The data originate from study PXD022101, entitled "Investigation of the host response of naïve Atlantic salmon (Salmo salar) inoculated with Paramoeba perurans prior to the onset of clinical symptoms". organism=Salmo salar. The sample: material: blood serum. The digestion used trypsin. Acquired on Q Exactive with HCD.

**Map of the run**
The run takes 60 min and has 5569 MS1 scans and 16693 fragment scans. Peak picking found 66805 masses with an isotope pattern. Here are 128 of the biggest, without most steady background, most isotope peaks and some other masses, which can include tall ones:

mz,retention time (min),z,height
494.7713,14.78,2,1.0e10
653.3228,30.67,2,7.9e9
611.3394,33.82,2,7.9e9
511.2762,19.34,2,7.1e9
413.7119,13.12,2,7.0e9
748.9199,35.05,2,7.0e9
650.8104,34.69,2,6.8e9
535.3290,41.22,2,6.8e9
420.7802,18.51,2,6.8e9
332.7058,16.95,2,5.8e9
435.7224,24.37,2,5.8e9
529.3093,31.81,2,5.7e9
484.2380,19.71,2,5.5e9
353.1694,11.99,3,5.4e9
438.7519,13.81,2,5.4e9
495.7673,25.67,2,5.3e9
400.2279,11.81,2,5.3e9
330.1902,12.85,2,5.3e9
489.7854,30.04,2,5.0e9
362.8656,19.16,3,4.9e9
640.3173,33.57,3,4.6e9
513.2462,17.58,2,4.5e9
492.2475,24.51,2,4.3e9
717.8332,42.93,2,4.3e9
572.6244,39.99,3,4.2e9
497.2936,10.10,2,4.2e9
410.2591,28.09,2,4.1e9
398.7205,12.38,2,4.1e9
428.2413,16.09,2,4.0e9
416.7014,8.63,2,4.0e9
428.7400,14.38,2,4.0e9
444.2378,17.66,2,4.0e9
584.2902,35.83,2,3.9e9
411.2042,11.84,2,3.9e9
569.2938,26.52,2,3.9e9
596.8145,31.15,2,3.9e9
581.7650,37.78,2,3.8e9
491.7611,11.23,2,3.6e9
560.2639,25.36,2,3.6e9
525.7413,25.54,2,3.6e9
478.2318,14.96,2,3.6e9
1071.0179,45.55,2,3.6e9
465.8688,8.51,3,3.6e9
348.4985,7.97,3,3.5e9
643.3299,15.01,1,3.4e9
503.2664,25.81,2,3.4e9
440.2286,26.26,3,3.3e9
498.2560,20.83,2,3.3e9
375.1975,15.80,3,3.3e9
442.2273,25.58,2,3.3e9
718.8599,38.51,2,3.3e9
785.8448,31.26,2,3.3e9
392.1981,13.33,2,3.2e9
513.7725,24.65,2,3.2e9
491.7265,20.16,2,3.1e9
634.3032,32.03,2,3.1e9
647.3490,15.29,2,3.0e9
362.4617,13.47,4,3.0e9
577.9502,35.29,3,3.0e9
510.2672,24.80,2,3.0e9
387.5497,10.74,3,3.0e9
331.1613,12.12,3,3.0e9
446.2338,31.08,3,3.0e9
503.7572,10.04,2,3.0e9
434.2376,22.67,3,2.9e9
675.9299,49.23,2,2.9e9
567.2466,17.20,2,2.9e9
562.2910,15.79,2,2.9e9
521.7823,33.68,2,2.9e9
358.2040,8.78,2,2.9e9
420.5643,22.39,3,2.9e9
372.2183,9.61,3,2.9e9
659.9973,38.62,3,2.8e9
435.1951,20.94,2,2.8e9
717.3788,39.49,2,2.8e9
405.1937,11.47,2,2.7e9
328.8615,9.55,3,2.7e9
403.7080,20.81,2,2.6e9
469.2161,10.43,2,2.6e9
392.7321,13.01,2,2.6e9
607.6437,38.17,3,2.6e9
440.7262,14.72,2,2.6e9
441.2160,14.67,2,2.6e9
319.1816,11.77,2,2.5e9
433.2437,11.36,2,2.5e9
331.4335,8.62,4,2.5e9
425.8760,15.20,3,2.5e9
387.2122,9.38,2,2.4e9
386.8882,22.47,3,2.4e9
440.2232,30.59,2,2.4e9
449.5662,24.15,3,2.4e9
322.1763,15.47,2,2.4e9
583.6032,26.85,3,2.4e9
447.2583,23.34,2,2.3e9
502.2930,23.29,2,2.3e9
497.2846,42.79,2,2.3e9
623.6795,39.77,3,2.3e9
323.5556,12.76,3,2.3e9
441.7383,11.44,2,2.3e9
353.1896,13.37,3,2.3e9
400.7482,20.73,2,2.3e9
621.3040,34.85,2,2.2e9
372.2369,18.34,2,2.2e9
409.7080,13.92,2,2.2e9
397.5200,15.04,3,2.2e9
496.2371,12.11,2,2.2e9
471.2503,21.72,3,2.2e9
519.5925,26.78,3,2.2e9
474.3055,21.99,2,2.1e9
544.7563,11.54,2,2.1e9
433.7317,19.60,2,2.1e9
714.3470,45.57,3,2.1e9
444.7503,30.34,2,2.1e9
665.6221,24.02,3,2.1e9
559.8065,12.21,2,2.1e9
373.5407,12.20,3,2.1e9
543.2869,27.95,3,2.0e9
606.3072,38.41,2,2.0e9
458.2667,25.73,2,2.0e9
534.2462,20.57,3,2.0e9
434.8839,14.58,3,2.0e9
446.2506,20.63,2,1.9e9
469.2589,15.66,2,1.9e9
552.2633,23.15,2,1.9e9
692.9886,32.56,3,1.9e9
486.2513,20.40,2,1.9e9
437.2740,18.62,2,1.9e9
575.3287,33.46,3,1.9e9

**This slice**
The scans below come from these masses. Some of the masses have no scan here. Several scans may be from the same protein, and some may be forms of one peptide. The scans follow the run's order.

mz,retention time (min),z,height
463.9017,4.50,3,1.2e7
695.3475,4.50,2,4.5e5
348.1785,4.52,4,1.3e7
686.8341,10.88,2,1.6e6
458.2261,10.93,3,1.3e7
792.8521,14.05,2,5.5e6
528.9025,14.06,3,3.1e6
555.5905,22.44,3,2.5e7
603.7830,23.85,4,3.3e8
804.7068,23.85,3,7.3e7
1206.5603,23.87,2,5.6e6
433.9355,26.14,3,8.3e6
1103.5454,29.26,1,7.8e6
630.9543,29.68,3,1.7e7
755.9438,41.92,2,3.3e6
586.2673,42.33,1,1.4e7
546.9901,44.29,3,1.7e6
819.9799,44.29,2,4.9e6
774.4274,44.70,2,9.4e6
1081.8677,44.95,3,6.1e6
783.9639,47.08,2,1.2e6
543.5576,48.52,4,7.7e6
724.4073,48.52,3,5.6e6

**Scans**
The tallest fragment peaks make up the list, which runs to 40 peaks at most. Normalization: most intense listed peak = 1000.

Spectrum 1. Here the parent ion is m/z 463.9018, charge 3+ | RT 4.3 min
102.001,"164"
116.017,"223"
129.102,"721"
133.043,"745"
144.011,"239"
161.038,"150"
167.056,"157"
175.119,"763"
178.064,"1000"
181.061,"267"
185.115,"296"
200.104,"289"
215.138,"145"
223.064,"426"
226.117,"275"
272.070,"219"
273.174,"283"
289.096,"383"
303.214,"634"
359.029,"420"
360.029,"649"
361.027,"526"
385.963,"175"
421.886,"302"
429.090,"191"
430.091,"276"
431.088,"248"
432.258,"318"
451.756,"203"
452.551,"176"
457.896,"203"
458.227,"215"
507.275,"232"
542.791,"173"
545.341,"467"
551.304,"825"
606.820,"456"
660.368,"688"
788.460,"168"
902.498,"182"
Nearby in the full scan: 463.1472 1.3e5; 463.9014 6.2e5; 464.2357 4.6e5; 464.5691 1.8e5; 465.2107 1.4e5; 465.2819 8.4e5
Suggested sequence: C(cam)QAQNKDLEKR, 99%
Source protein: Leucine-rich repeat-containing protein DDB_G0290503 isoform X1 (LOC106569441, A0ABM3CUI0)
Fragment assignments:
102.001,"164" = ?
116.017,"223" = ?
129.102,"721" = ?
133.043,"745" = a1
144.011,"239" = ?
161.038,"150" = ?
167.056,"157" = ?
175.119,"763" = y1
178.064,"1000" = ?
181.061,"267" = ?
185.115,"296" = ?
200.104,"289" = int(QA)
215.138,"145" = ?
223.064,"426" = ?
226.117,"275" = ?
272.070,"219" = b2-NH3
273.174,"283" = y4^2
289.096,"383" = b2
303.214,"634" = y2
359.029,"420" = ?
360.029,"649" = ?
361.027,"526" = ?
385.963,"175" = ?
421.886,"302" = ?
429.090,"191" = ?
430.091,"276" = ?
431.088,"248" = ?
432.258,"318" = y3
451.756,"203" = y7^2
452.551,"176" = ?
457.896,"203" = parent-H2O^3
458.227,"215" = parent-NH3^3
507.275,"232" = y8-NH3^2
542.791,"173" = y9-NH3^2
545.341,"467" = y4
551.304,"825" = y9^2
606.820,"456" = y10-NH3^2
660.368,"688" = y5
788.460,"168" = y6
902.498,"182" = y7

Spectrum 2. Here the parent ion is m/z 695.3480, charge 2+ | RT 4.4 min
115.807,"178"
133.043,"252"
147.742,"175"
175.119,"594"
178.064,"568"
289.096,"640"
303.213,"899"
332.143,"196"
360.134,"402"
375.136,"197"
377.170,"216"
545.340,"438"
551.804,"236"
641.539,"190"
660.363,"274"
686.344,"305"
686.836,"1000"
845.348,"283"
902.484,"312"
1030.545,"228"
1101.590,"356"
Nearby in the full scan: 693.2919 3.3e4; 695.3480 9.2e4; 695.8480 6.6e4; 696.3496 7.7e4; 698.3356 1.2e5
Same neutral mass as scan 1, at another charge and at about the same time. Shared peaks include that scan's b2, y1, y2, y4 and y5.
Suggested sequence: C(cam)QAQNKDLEKR, 99%
Source protein: Leucine-rich repeat-containing protein DDB_G0290503 isoform X1 (LOC106569441, A0ABM3CUI0)
Fragment assignments:
115.807,"178" = ?
133.043,"252" = a1
147.742,"175" = ?
175.119,"594" = y1
178.064,"568" = ?
289.096,"640" = b2
303.213,"899" = y2
332.143,"196" = a3
360.134,"402" = b3
375.136,"197" = ?
377.170,"216" = ?
545.340,"438" = y4
551.804,"236" = ?
641.539,"190" = ?
660.363,"274" = y5
686.344,"305" = parent-H2O^2
686.836,"1000" = parent-NH3^2
845.348,"283" = b7
902.484,"312" = ?
1030.545,"228" = y8
1101.590,"356" = y9

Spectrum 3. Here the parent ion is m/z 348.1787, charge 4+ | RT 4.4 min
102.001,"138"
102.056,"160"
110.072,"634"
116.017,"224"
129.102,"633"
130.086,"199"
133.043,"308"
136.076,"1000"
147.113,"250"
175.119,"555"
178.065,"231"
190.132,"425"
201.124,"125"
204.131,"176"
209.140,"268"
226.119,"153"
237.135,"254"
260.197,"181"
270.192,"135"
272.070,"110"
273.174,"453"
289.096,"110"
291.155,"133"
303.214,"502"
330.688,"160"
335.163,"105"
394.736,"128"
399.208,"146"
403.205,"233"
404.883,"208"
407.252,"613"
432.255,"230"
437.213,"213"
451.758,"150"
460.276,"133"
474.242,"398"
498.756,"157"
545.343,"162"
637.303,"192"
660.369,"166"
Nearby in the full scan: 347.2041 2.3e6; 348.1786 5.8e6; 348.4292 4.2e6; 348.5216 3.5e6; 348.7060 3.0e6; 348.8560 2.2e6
The same neutral mass as scan 1, in a different charge state and at about the same time. Shared peaks include that scan's b2, y1, y2, y3, y4, y4^2, y5 and y7^2.
Suggested sequence: C(cam)QAQNKDLEKR, 99%
Source protein: Leucine-rich repeat-containing protein DDB_G0290503 isoform X1 (LOC106569441, A0ABM3CUI0)
Fragment assignments:
102.001,"138" = ?
102.056,"160" = imm(E)
110.072,"634" = ?
116.017,"224" = ?
129.102,"633" = ?
130.086,"199" = ?
133.043,"308" = a1
136.076,"1000" = ?
147.113,"250" = ?
175.119,"555" = y1
178.065,"231" = ?
190.132,"425" = ?
201.124,"125" = ?
204.131,"176" = ?
209.140,"268" = ?
226.119,"153" = ?
237.135,"254" = ?
260.197,"181" = ?
270.192,"135" = ?
272.070,"110" = b2-NH3
273.174,"453" = y4^2
289.096,"110" = b2
291.155,"133" = ?
303.214,"502" = y2
330.688,"160" = y5^2
335.163,"105" = ?
394.736,"128" = y6^2
399.208,"146" = ?
403.205,"233" = ?
404.883,"208" = ?
407.252,"613" = ?
432.255,"230" = y3
437.213,"213" = ?
451.758,"150" = y7^2
460.276,"133" = ?
474.242,"398" = ?
498.756,"157" = ?
545.343,"162" = y4
637.303,"192" = ?
660.369,"166" = y5

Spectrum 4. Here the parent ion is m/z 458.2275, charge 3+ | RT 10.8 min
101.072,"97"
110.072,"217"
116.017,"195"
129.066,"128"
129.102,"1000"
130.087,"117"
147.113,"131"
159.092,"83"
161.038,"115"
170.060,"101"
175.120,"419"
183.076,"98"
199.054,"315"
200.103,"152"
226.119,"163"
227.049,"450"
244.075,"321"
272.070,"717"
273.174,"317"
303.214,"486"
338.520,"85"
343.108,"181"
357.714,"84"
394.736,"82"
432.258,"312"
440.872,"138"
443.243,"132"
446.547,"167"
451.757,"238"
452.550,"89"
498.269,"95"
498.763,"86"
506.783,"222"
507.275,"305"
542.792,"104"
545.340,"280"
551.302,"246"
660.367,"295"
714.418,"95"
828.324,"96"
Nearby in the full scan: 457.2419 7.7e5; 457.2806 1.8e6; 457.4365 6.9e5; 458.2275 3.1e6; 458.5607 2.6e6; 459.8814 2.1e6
Suggested sequence: C(cam)Q(-nh3)AQNKDLEKR, 45% or C(cam)QAQN(-nh3)KDLEKR, 15% or C(cam)QAQ(-nh3)NKDLEKR, 15%
Source protein: Leucine-rich repeat-containing protein DDB_G0290503 isoform X1 (LOC106569441, A0ABM3CUI0), if the peptide is right
Fragment assignments (best match):
101.072,"97" = imm(Q)
110.072,"217" = ?
116.017,"195" = ?
129.066,"128" = ?
129.102,"1000" = ?
130.087,"117" = ?
147.113,"131" = ?
159.092,"83" = ?
161.038,"115" = ?
170.060,"101" = ?
175.120,"419" = y1
183.076,"98" = int(Q(-nh3)A)
199.054,"315" = ?
200.103,"152" = int(AQ)
226.119,"163" = ?
227.049,"450" = ?
244.075,"321" = a2
272.070,"717" = b2
273.174,"317" = y4^2
303.214,"486" = y2
338.520,"85" = ?
343.108,"181" = b3
357.714,"84" = ?
394.736,"82" = y6^2
432.258,"312" = y3
440.872,"138" = ?
443.243,"132" = y7-NH3^2
446.547,"167" = ?
451.757,"238" = y7^2
452.550,"89" = parent-NH3^3
498.269,"95" = ?
498.763,"86" = ?
506.783,"222" = y8-H2O^2
507.275,"305" = y8-NH3^2
542.792,"104" = y9-NH3^2
545.340,"280" = y4
551.302,"246" = y9^2
660.367,"295" = y5
714.418,"95" = ?
828.324,"96" = b7

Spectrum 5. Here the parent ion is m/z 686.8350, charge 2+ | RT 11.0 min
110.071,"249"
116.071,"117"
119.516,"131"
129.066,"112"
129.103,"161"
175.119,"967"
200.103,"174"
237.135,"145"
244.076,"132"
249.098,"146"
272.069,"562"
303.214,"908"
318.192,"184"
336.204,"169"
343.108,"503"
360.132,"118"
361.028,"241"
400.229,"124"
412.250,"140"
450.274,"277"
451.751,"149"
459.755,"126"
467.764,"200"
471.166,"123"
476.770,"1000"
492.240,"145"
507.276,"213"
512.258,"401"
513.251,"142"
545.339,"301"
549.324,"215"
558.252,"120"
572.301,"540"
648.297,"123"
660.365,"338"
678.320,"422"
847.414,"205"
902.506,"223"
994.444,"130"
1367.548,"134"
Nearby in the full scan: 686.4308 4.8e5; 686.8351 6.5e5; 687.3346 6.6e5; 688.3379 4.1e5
Suggested sequence: C(cam)QAQ(-nh3)NKDLEKR, 40% or C(cam)Q(-nh3)AQNKDLEKR, 30%
Source protein: Leucine-rich repeat-containing protein DDB_G0290503 isoform X1 (LOC106569441, A0ABM3CUI0), if the peptide is right
Fragment assignments (best match):
110.071,"249" = ?
116.071,"117" = ?
119.516,"131" = ?
129.066,"112" = ?
129.103,"161" = ?
175.119,"967" = y1
200.103,"174" = int(QA)
237.135,"145" = ?
244.076,"132" = ?
249.098,"146" = ?
272.069,"562" = b2-NH3
303.214,"908" = y2
318.192,"184" = ?
336.204,"169" = ?
343.108,"503" = b3-NH3
360.132,"118" = b3
361.028,"241" = ?
400.229,"124" = ?
412.250,"140" = ?
450.274,"277" = ?
451.751,"149" = y7^2
459.755,"126" = ?
467.764,"200" = ?
471.166,"123" = b4
476.770,"1000" = ?
492.240,"145" = ?
507.276,"213" = y8^2
512.258,"401" = ?
513.251,"142" = ?
545.339,"301" = y4
549.324,"215" = ?
558.252,"120" = ?
572.301,"540" = ?
648.297,"123" = ?
660.365,"338" = y5
678.320,"422" = parent-NH3^2
847.414,"205" = ?
902.506,"223" = y7
994.444,"130" = ?
1367.548,"134" = ?

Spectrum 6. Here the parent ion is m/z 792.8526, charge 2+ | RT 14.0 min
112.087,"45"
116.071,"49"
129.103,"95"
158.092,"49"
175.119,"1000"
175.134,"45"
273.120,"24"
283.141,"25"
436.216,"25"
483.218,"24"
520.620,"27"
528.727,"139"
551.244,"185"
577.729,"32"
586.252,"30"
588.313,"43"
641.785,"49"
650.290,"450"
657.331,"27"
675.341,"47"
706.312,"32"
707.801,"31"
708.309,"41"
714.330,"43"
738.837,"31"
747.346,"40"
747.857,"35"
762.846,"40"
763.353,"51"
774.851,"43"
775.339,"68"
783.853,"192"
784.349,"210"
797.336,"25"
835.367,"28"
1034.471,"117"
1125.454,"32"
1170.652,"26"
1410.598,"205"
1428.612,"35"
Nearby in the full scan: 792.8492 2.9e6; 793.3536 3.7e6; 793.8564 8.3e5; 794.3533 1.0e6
Suggested sequence: LGDKDAQC(cam)SGLQDR and a sodium ion in place of a proton (+21.982 Da), position not fixed by the fragments, 90%
Source protein: Leucine-rich repeat-containing protein DDB_G0290503 isoform X1 (LOC106569441, A0ABM3CUI0)
Fragment assignments:
112.087,"45" = imm(R-NH3)
116.071,"49" = ?
129.103,"95" = ?
158.092,"49" = y1-NH3
175.119,"1000" = y1
175.134,"45" = ?
273.120,"24" = y2-NH3
283.141,"25" = ?
436.216,"25" = b4
483.218,"24" = ?
520.620,"27" = ?
528.727,"139" = ?
551.244,"185" = b5
577.729,"32" = ?
586.252,"30" = ?
588.313,"43" = y5
641.785,"49" = ?
650.290,"450" = ?
657.331,"27" = y6-H2O
675.341,"47" = y6
706.312,"32" = ?
707.801,"31" = y12^2
708.309,"41" = y12^2 13C
714.330,"43" = ?
738.837,"31" = ?
747.346,"40" = ?
747.857,"35" = ?
762.846,"40" = ?
763.353,"51" = ?
774.851,"43" = ?
775.339,"68" = ?
783.853,"192" = parent-H2O^2
784.349,"210" = parent-NH3^2
797.336,"25" = ?
835.367,"28" = y7
1034.471,"117" = y9
1125.454,"32" = ?
1170.652,"26" = ?
1410.598,"205" = b13
1428.612,"35" = ?

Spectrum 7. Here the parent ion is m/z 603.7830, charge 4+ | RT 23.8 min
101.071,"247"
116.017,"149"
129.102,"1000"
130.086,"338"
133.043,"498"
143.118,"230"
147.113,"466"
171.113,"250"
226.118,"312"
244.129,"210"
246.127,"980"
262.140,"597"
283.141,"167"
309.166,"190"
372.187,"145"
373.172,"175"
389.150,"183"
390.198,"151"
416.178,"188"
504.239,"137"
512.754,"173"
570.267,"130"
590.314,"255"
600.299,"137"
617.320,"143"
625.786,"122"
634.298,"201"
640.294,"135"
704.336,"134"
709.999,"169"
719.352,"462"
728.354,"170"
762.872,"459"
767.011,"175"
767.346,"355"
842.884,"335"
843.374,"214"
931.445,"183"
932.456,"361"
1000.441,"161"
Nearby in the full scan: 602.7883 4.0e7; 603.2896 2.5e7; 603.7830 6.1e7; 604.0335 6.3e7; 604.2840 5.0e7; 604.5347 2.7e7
Suggested sequence: LGDKDAQC(cam)SGLQDRYDSLQDK, 99%
Source protein: Leucine-rich repeat-containing protein DDB_G0290503 isoform X1 (LOC106569441, A0ABM3CUI0)
Fragment assignments:
101.071,"247" = imm(Q)
116.017,"149" = ?
129.102,"1000" = y1-H2O
130.086,"338" = y1-NH3
133.043,"498" = imm(C(cam))
143.118,"230" = a2
147.113,"466" = y1
171.113,"250" = b2
226.118,"312" = ?
244.129,"210" = y2-H2O
246.127,"980" = ?
262.140,"597" = y2
283.141,"167" = ?
309.166,"190" = ?
372.187,"145" = y3-H2O
373.172,"175" = y3-NH3
389.150,"183" = ?
390.198,"151" = y3
416.178,"188" = int(GDKD)
504.239,"137" = y8-NH3^2
512.754,"173" = y8^2
570.267,"130" = y9^2
590.314,"255" = y5
600.299,"137" = b6
617.320,"143" = ?
625.786,"122" = y10-NH3^2
634.298,"201" = y10^2
640.294,"135" = ?
704.336,"134" = ?
709.999,"169" = ?
719.352,"462" = y12^2
728.354,"170" = b7
762.872,"459" = y13^2
767.011,"175" = y20^3
767.346,"355" = y20^3 13C
842.884,"335" = y14^2
843.374,"214" = ?
931.445,"183" = ?
932.456,"361" = ?
1000.441,"161" = ?

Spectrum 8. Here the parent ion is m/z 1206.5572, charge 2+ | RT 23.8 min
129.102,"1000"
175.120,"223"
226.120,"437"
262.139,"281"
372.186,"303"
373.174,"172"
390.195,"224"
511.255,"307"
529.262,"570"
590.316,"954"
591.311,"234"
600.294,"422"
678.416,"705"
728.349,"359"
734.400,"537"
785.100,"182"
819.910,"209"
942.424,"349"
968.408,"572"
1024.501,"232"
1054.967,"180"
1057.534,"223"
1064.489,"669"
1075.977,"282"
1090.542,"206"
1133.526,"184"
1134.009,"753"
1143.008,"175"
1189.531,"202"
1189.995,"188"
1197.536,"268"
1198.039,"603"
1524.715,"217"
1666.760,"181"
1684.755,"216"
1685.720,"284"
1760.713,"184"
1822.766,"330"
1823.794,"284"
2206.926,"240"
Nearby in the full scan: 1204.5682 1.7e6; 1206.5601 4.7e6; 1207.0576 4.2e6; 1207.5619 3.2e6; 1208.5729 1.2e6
Same neutral mass as scan 7, in a different charge state and at about the same time. Shared peaks include scan 7's b6, b7, y2, y3 and y5.
Suggested sequence: LGDKDAQC(cam)SGLQDRYDSLQDK, 90%
Source protein: Leucine-rich repeat-containing protein DDB_G0290503 isoform X1 (LOC106569441, A0ABM3CUI0)
Fragment assignments:
129.102,"1000" = y1-H2O
175.120,"223" = ?
226.120,"437" = ?
262.139,"281" = y2
372.186,"303" = y3-H2O
373.174,"172" = y3-NH3
390.195,"224" = y3
511.255,"307" = b5-H2O
529.262,"570" = b5
590.316,"954" = y5
591.311,"234" = ?
600.294,"422" = b6
678.416,"705" = ?
728.349,"359" = b7
734.400,"537" = ?
785.100,"182" = ?
819.910,"209" = ?
942.424,"349" = y16^2
968.408,"572" = ?
1024.501,"232" = y8
1054.967,"180" = y18-H2O^2
1057.534,"223" = ?
1064.489,"669" = ?
1075.977,"282" = b19^2
1090.542,"206" = ?
1133.526,"184" = b20^2
1134.009,"753" = ?
1143.008,"175" = ?
1189.531,"202" = ?
1189.995,"188" = ?
1197.536,"268" = parent-H2O^2
1198.039,"603" = parent-NH3^2
1524.715,"217" = y13
1666.760,"181" = y14-H2O
1684.755,"216" = y14
1685.720,"284" = ?
1760.713,"184" = ?
1822.766,"330" = b16
1823.794,"284" = ?
2206.926,"240" = ?

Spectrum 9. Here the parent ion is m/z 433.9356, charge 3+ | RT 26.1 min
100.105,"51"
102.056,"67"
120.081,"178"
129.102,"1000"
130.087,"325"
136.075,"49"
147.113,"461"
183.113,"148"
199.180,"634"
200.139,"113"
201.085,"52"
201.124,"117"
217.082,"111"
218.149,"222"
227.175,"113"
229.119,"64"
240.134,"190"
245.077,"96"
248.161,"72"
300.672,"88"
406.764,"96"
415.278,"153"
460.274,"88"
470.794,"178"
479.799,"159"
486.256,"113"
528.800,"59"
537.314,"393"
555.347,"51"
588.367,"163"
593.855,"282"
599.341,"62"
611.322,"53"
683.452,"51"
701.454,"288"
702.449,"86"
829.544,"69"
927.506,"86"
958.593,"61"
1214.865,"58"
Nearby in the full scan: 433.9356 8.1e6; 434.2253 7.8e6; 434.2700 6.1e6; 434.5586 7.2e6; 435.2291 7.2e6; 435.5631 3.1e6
Suggested sequence: LLDEKIKELAK, 99%
Source protein: Leucine-rich repeat-containing protein DDB_G0290503 isoform X1 (LOC106569441, A0ABM3CUI0)
Fragment assignments:
100.105,"51" = ?
102.056,"67" = imm(E)
120.081,"178" = ?
129.102,"1000" = y1-H2O
130.087,"325" = y1-NH3
136.075,"49" = ?
147.113,"461" = y1
183.113,"148" = ?
199.180,"634" = a2
200.139,"113" = y2-H2O
201.085,"52" = ?
201.124,"117" = y2-NH3
217.082,"111" = int(DE-CO)
218.149,"222" = y2
227.175,"113" = b2
229.119,"64" = int(LD)
240.134,"190" = ?
245.077,"96" = int(DE)
248.161,"72" = ?
300.672,"88" = ?
406.764,"96" = y7-NH3^2
415.278,"153" = y7^2
460.274,"88" = y4
470.794,"178" = y8-H2O^2
479.799,"159" = y8^2
486.256,"113" = int(LDEK)
528.800,"59" = y9-NH3^2
537.314,"393" = y9^2
555.347,"51" = ?
588.367,"163" = y5
593.855,"282" = y10^2
599.341,"62" = b5
611.322,"53" = ?
683.452,"51" = y6-H2O
701.454,"288" = y6
702.449,"86" = ?
829.544,"69" = y7
927.506,"86" = ?
958.593,"61" = y8
1214.865,"58" = ?

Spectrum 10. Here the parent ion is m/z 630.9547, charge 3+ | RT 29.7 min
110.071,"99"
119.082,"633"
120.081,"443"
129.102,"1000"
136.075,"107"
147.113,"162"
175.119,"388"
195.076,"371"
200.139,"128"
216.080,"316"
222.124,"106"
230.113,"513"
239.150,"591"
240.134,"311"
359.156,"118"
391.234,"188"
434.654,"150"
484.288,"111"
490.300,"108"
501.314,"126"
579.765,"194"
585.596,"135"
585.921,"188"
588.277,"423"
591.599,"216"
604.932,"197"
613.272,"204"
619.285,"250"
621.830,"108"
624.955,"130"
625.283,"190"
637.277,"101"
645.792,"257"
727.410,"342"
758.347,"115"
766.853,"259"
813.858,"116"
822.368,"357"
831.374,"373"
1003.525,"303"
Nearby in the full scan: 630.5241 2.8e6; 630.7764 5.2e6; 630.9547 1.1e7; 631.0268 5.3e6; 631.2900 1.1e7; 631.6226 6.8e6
Suggested sequence: TQELEDNAPQPENVLR with a calcium ion in place of two protons (+37.947 Da); the site is not settled, 40%
Source protein: Leucine-rich repeat-containing protein DDB_G0290503 isoform X1 (LOC106569441, A0ABM3CUI0), if the peptide is right
Fragment assignments:
110.071,"99" = ?
119.082,"633" = ?
120.081,"443" = ?
129.102,"1000" = ?
136.075,"107" = ?
147.113,"162" = ?
175.119,"388" = y1
195.076,"371" = ?
200.139,"128" = ?
216.080,"316" = ?
222.124,"106" = ?
230.113,"513" = b2
239.150,"591" = ?
240.134,"311" = ?
359.156,"118" = b3
391.234,"188" = ?
434.654,"150" = ?
484.288,"111" = y4-NH3
490.300,"108" = ?
501.314,"126" = y4
579.765,"194" = ?
585.596,"135" = ?
585.921,"188" = ?
588.277,"423" = ?
591.599,"216" = ?
604.932,"197" = ?
613.272,"204" = ?
619.285,"250" = ?
621.830,"108" = ?
624.955,"130" = parent-H2O^3
625.283,"190" = parent-NH3^3
637.277,"101" = y11-NH3^2
645.792,"257" = y11^2
727.410,"342" = y6
758.347,"115" = y13-NH3^2
766.853,"259" = y13^2
813.858,"116" = ?
822.368,"357" = y14-H2O^2
831.374,"373" = y14^2
1003.525,"303" = ?

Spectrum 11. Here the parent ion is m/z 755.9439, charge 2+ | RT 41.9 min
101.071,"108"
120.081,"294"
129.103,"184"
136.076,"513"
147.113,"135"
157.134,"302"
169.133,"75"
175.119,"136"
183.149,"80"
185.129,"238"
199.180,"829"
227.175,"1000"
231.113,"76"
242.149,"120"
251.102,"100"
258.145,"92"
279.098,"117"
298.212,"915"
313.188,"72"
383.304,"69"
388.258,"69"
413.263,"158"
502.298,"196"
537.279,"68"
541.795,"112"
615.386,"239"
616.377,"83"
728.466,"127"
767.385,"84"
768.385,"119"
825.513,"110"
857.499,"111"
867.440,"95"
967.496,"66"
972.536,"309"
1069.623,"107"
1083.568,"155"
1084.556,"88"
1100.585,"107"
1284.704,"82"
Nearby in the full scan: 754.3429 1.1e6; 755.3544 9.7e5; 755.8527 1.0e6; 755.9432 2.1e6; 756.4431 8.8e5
Suggested sequence: IIAIQN(deam)EILNLQK, 99%
Source protein: Leucine-rich repeat-containing protein DDB_G0290503 isoform X1 (LOC106569441, A0ABM3CUI0)
Fragment assignments:
101.071,"108" = imm(Q)
120.081,"294" = ?
129.103,"184" = y1-H2O
136.076,"513" = ?
147.113,"135" = y1
157.134,"302" = int(IA-CO)
169.133,"75" = ?
175.119,"136" = ?
183.149,"80" = ?
185.129,"238" = int(IA)
199.180,"829" = a2
227.175,"1000" = b2
231.113,"76" = ?
242.149,"120" = int(IQ)
251.102,"100" = ?
258.145,"92" = y2-NH3
279.098,"117" = ?
298.212,"915" = b3
313.188,"72" = int(AIQ)
383.304,"69" = ?
388.258,"69" = y3
413.263,"158" = ?
502.298,"196" = y4
537.279,"68" = ?
541.795,"112" = y9-H2O^2
615.386,"239" = y5
616.377,"83" = ?
728.466,"127" = y6
767.385,"84" = ?
768.385,"119" = ?
825.513,"110" = ?
857.499,"111" = ?
867.440,"95" = ?
967.496,"66" = ?
972.536,"309" = y8
1069.623,"107" = ?
1083.568,"155" = y9-NH3
1084.556,"88" = ?
1100.585,"107" = y9
1284.704,"82" = y11

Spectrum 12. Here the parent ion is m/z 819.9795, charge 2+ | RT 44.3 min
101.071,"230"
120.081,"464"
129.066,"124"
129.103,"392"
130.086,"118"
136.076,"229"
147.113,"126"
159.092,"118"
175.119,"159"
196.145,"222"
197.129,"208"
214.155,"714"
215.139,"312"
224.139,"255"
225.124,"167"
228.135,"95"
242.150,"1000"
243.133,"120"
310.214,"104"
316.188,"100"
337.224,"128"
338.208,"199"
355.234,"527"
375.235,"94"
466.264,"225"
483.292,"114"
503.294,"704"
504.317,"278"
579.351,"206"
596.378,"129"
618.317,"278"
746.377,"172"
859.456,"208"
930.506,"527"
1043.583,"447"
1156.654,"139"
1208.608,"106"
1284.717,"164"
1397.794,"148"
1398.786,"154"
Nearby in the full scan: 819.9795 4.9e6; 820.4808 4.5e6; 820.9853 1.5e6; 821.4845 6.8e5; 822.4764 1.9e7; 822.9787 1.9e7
Suggested sequence: QILQIIALQN(deam)QVTR, 95%
Source protein: Leucine-rich repeat-containing protein DDB_G0290503 isoform X1 (LOC106569441, A0ABM3CUI0)
Fragment assignments:
101.071,"230" = a1
120.081,"464" = ?
129.066,"124" = ?
129.103,"392" = ?
130.086,"118" = ?
136.076,"229" = ?
147.113,"126" = ?
159.092,"118" = ?
175.119,"159" = y1
196.145,"222" = ?
197.129,"208" = ?
214.155,"714" = a2
215.139,"312" = ?
224.139,"255" = b2-H2O
225.124,"167" = b2-NH3
228.135,"95" = int(QV)
242.150,"1000" = b2
243.133,"120" = ?
310.214,"104" = ?
316.188,"100" = ?
337.224,"128" = b3-H2O
338.208,"199" = b3-NH3
355.234,"527" = b3
375.235,"94" = y3
466.264,"225" = b4-NH3
483.292,"114" = b4
503.294,"704" = y4
504.317,"278" = ?
579.351,"206" = b5-NH3
596.378,"129" = b5
618.317,"278" = y5
746.377,"172" = y6
859.456,"208" = y7
930.506,"527" = y8
1043.583,"447" = y9
1156.654,"139" = y10
1208.608,"106" = ?
1284.717,"164" = y11
1397.794,"148" = y12
1398.786,"154" = y12 13C

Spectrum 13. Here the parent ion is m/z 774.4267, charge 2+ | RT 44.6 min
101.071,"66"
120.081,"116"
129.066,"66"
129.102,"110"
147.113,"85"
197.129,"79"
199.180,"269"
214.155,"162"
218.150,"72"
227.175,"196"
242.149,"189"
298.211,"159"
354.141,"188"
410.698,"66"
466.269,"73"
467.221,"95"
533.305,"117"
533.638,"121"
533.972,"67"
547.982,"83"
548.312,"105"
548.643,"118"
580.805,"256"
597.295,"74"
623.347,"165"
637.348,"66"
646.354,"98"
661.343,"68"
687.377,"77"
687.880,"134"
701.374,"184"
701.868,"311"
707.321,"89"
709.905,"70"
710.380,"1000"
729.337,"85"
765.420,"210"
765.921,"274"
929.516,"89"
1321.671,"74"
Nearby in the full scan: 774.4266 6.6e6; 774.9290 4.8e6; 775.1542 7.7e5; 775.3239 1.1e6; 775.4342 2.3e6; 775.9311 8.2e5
Suggested sequence: IIAIQNEILNLQK, carrying a calcium ion in place of two protons (+37.947 Da) at an undetermined site, 40%
Source protein: Leucine-rich repeat-containing protein DDB_G0290503 isoform X1 (LOC106569441, A0ABM3CUI0), if the peptide is right
Fragment assignments:
101.071,"66" = imm(Q)
120.081,"116" = ?
129.066,"66" = ?
129.102,"110" = y1-H2O
147.113,"85" = y1
197.129,"79" = ?
199.180,"269" = a2
214.155,"162" = ?
218.150,"72" = ?
227.175,"196" = b2
242.149,"189" = ?
298.211,"159" = b3
354.141,"188" = ?
410.698,"66" = ?
466.269,"73" = ?
467.221,"95" = ?
533.305,"117" = ?
533.638,"121" = ?
533.972,"67" = ?
547.982,"83" = ?
548.312,"105" = ?
548.643,"118" = ?
580.805,"256" = ?
597.295,"74" = ?
623.347,"165" = ?
637.348,"66" = ?
646.354,"98" = ?
661.343,"68" = y11^2
687.377,"77" = ?
687.880,"134" = ?
701.374,"184" = ?
701.868,"311" = ?
707.321,"89" = ?
709.905,"70" = ?
710.380,"1000" = ?
729.337,"85" = ?
765.420,"210" = parent-H2O^2
765.921,"274" = parent-NH3^2
929.516,"89" = ?
1321.671,"74" = y11

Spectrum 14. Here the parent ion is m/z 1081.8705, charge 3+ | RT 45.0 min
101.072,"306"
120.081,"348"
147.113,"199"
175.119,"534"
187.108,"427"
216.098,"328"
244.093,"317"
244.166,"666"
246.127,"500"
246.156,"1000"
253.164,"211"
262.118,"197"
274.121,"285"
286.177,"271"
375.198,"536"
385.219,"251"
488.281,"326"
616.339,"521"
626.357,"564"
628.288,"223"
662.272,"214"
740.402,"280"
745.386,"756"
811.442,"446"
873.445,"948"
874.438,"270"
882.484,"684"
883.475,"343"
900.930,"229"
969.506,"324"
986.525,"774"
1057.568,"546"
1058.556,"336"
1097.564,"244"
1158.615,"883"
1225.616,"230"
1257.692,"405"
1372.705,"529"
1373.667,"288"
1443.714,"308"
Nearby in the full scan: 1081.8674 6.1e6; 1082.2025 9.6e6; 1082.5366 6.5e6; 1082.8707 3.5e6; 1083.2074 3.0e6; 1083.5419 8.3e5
Suggested sequence: LRDIQNAASQQFNENAADVTALQEQLEAR, 99%
Source protein: Leucine-rich repeat-containing protein DDB_G0290503 isoform X1 (LOC106569441, A0ABM3CUI0)
Fragment assignments:
101.072,"306" = imm(Q)
120.081,"348" = imm(F)
147.113,"199" = ?
175.119,"534" = y1
187.108,"427" = ?
216.098,"328" = int(SQ)
244.093,"317" = int(NE)
244.166,"666" = ?
246.127,"500" = ?
246.156,"1000" = y2
253.164,"211" = b2-NH3
262.118,"197" = int(FN)
274.121,"285" = ?
286.177,"271" = int(TAL)
375.198,"536" = y3
385.219,"251" = b3
488.281,"326" = y4
616.339,"521" = y5
626.357,"564" = b5
628.288,"223" = ?
662.272,"214" = ?
740.402,"280" = b6
745.386,"756" = y6
811.442,"446" = b7
873.445,"948" = y7
874.438,"270" = ?
882.484,"684" = b8
883.475,"343" = ?
900.930,"229" = b16^2
969.506,"324" = b9
986.525,"774" = y8
1057.568,"546" = y9
1058.556,"336" = ?
1097.564,"244" = b10
1158.615,"883" = y10
1225.616,"230" = b11
1257.692,"405" = y11
1372.705,"529" = b12
1373.667,"288" = y25^2
1443.714,"308" = ?

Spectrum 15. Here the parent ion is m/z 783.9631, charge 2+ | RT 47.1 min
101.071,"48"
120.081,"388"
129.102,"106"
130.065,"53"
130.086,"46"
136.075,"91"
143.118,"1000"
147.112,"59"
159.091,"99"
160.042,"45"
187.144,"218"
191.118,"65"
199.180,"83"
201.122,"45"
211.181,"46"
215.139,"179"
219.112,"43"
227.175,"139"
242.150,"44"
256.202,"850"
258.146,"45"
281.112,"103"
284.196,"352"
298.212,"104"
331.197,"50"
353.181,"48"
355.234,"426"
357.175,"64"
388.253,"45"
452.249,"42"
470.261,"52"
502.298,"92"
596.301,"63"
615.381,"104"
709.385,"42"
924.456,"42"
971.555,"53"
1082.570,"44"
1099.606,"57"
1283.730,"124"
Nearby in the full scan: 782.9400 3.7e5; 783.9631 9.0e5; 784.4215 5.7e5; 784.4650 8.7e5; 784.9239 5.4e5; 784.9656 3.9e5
Relative to scan 11, the neutral mass is about 56.04 Da heavier. Shared peaks include scan 11's y1, y3, y4 and y5.
Suggested sequence: (cam)-IIAIQNEILNLQK, 70%
Source protein: Leucine-rich repeat-containing protein DDB_G0290503 isoform X1 (LOC106569441, A0ABM3CUI0), if the peptide is right
Fragment assignments:
101.071,"48" = imm(Q)
120.081,"388" = ?
129.102,"106" = y1-H2O
130.065,"53" = ?
130.086,"46" = y1-NH3
136.075,"91" = ?
143.118,"1000" = a1
147.112,"59" = y1
159.091,"99" = ?
160.042,"45" = ?
187.144,"218" = ?
191.118,"65" = ?
199.180,"83" = int(IL-CO)
201.122,"45" = ?
211.181,"46" = ?
215.139,"179" = ?
219.112,"43" = ?
227.175,"139" = int(IL)
242.150,"44" = int(IQ)
256.202,"850" = a2
258.146,"45" = y2-NH3
281.112,"103" = ?
284.196,"352" = b2
298.212,"104" = int(IAI)
331.197,"50" = ?
353.181,"48" = ?
355.234,"426" = b3
357.175,"64" = int(NEI)
388.253,"45" = y3
452.249,"42" = ?
470.261,"52" = int(NEIL)
502.298,"92" = y4
596.301,"63" = ?
615.381,"104" = y5
709.385,"42" = ?
924.456,"42" = ?
971.555,"53" = y8
1082.570,"44" = ?
1099.606,"57" = y9
1283.730,"124" = y11

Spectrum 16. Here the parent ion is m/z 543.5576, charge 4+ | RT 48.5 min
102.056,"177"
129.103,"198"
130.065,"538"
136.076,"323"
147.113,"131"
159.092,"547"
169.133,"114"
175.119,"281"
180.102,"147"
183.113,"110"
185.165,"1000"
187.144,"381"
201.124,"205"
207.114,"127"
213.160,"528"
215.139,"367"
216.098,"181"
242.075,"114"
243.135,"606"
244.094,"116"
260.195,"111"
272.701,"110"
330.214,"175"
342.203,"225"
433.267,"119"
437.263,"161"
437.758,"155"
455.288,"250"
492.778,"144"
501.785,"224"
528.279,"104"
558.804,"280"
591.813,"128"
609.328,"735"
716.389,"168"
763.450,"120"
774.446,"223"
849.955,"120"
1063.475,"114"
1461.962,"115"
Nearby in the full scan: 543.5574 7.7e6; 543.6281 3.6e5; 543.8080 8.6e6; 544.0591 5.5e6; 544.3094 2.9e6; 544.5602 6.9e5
Suggested sequence: LVLEVWTLTNEVDDLKKR, 99%
Source protein: Leucine-rich repeat-containing protein DDB_G0290503 isoform X1 (LOC106569441, A0ABM3CUI0)
Fragment assignments:
102.056,"177" = imm(E)
129.103,"198" = ?
130.065,"538" = ?
136.076,"323" = ?
147.113,"131" = ?
159.092,"547" = imm(W)
169.133,"114" = ?
175.119,"281" = y1
180.102,"147" = ?
183.113,"110" = ?
185.165,"1000" = a2
187.144,"381" = int(TL-CO)
201.124,"205" = ?
207.114,"127" = ?
213.160,"528" = b2
215.139,"367" = int(TL)
216.098,"181" = int(TN)
242.075,"114" = ?
243.135,"606" = int(LE)
244.094,"116" = int(NE)
260.195,"111" = ?
272.701,"110" = y4^2
330.214,"175" = y5^2
342.203,"225" = int(VLE)
433.267,"119" = ?
437.263,"161" = y7^2
437.758,"155" = ?
455.288,"250" = b4
492.778,"144" = y8-H2O^2
501.785,"224" = y8^2
528.279,"104" = int(LEVW)
558.804,"280" = y9^2
591.813,"128" = ?
609.328,"735" = y10^2
716.389,"168" = y12^2
763.450,"120" = ?
774.446,"223" = y6
849.955,"120" = ?
1063.475,"114" = ?
1461.962,"115" = ?

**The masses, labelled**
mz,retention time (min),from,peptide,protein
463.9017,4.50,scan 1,C(cam)QAQNKDLEKR,Leucine-rich repeat-containing protein DDB_G0290503 isoform X1 (A0ABM3CUI0)
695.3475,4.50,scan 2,C(cam)QAQNKDLEKR,Leucine-rich repeat-containing protein DDB_G0290503 isoform X1 (A0ABM3CUI0)
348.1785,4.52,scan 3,C(cam)QAQNKDLEKR,Leucine-rich repeat-containing protein DDB_G0290503 isoform X1 (A0ABM3CUI0)
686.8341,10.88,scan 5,C(cam)QAQ(-nh3)NKDLEKR (only a guess),"Leucine-rich repeat-containing protein DDB_G0290503 isoform X1 (A0ABM3CUI0), if the peptide is right"
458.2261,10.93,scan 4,C(cam)Q(-nh3)AQNKDLEKR (only a guess),"Leucine-rich repeat-containing protein DDB_G0290503 isoform X1 (A0ABM3CUI0), if the peptide is right"
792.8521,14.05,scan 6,LGDKDAQC(cam)SGLQDR + a sodium ion in place of a proton (+21.982 Da) (site open),Leucine-rich repeat-containing protein DDB_G0290503 isoform X1 (A0ABM3CUI0)
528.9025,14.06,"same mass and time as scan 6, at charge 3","LGDKDAQC(cam)SGLQDR, carrying a sodium ion in place of a proton (+21.982 Da) at an undetermined site",Leucine-rich repeat-containing protein DDB_G0290503 isoform X1 (A0ABM3CUI0)
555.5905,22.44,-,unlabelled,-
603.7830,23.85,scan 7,LGDKDAQC(cam)SGLQDRYDSLQDK,Leucine-rich repeat-containing protein DDB_G0290503 isoform X1 (A0ABM3CUI0)
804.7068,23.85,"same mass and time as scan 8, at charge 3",LGDKDAQC(cam)SGLQDRYDSLQDK,Leucine-rich repeat-containing protein DDB_G0290503 isoform X1 (A0ABM3CUI0)
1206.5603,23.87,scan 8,LGDKDAQC(cam)SGLQDRYDSLQDK,Leucine-rich repeat-containing protein DDB_G0290503 isoform X1 (A0ABM3CUI0)
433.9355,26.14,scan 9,LLDEKIKELAK,Leucine-rich repeat-containing protein DDB_G0290503 isoform X1 (A0ABM3CUI0)
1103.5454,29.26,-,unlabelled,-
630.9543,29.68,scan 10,TQELEDNAPQPENVLR + a calcium ion in place of two protons (+37.947 Da) (site open) (only a guess),"Leucine-rich repeat-containing protein DDB_G0290503 isoform X1 (A0ABM3CUI0), if the peptide is right"
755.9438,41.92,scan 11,IIAIQN(deam)EILNLQK,Leucine-rich repeat-containing protein DDB_G0290503 isoform X1 (A0ABM3CUI0)
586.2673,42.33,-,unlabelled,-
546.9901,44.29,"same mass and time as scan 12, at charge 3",QILQIIALQN(deam)QVTR,Leucine-rich repeat-containing protein DDB_G0290503 isoform X1 (A0ABM3CUI0)
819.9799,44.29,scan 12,QILQIIALQN(deam)QVTR,Leucine-rich repeat-containing protein DDB_G0290503 isoform X1 (A0ABM3CUI0)
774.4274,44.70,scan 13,"IIAIQNEILNLQK and a calcium ion in place of two protons (+37.947 Da), position not fixed by the fragments (only a guess)","Leucine-rich repeat-containing protein DDB_G0290503 isoform X1 (A0ABM3CUI0), if the peptide is right"
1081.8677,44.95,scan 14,LRDIQNAASQQFNENAADVTALQEQLEAR,Leucine-rich repeat-containing protein DDB_G0290503 isoform X1 (A0ABM3CUI0)
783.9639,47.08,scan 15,(cam)-IIAIQNEILNLQK (uncertain),"Leucine-rich repeat-containing protein DDB_G0290503 isoform X1 (A0ABM3CUI0), if the peptide is right"
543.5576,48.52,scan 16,LVLEVWTLTNEVDDLKKR,Leucine-rich repeat-containing protein DDB_G0290503 isoform X1 (A0ABM3CUI0)
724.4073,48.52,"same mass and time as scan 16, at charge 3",LVLEVWTLTNEVDDLKKR,Leucine-rich repeat-containing protein DDB_G0290503 isoform X1 (A0ABM3CUI0)

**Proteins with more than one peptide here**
- Scans 1, 2, 3, 6, 7, 8, 9, 11, 12, 14 and 16: 8 peptides of Leucine-rich repeat-containing protein DDB_G0290503 isoform X1 (LOC106569441, A0ABM3CUI0). These scans cover residues 718-746, 753-784, 802-819, 833-843, 861-873 and 908-921 of its 2322 residues. Scans 4, 5, 10, 13 and 15 may belong here too.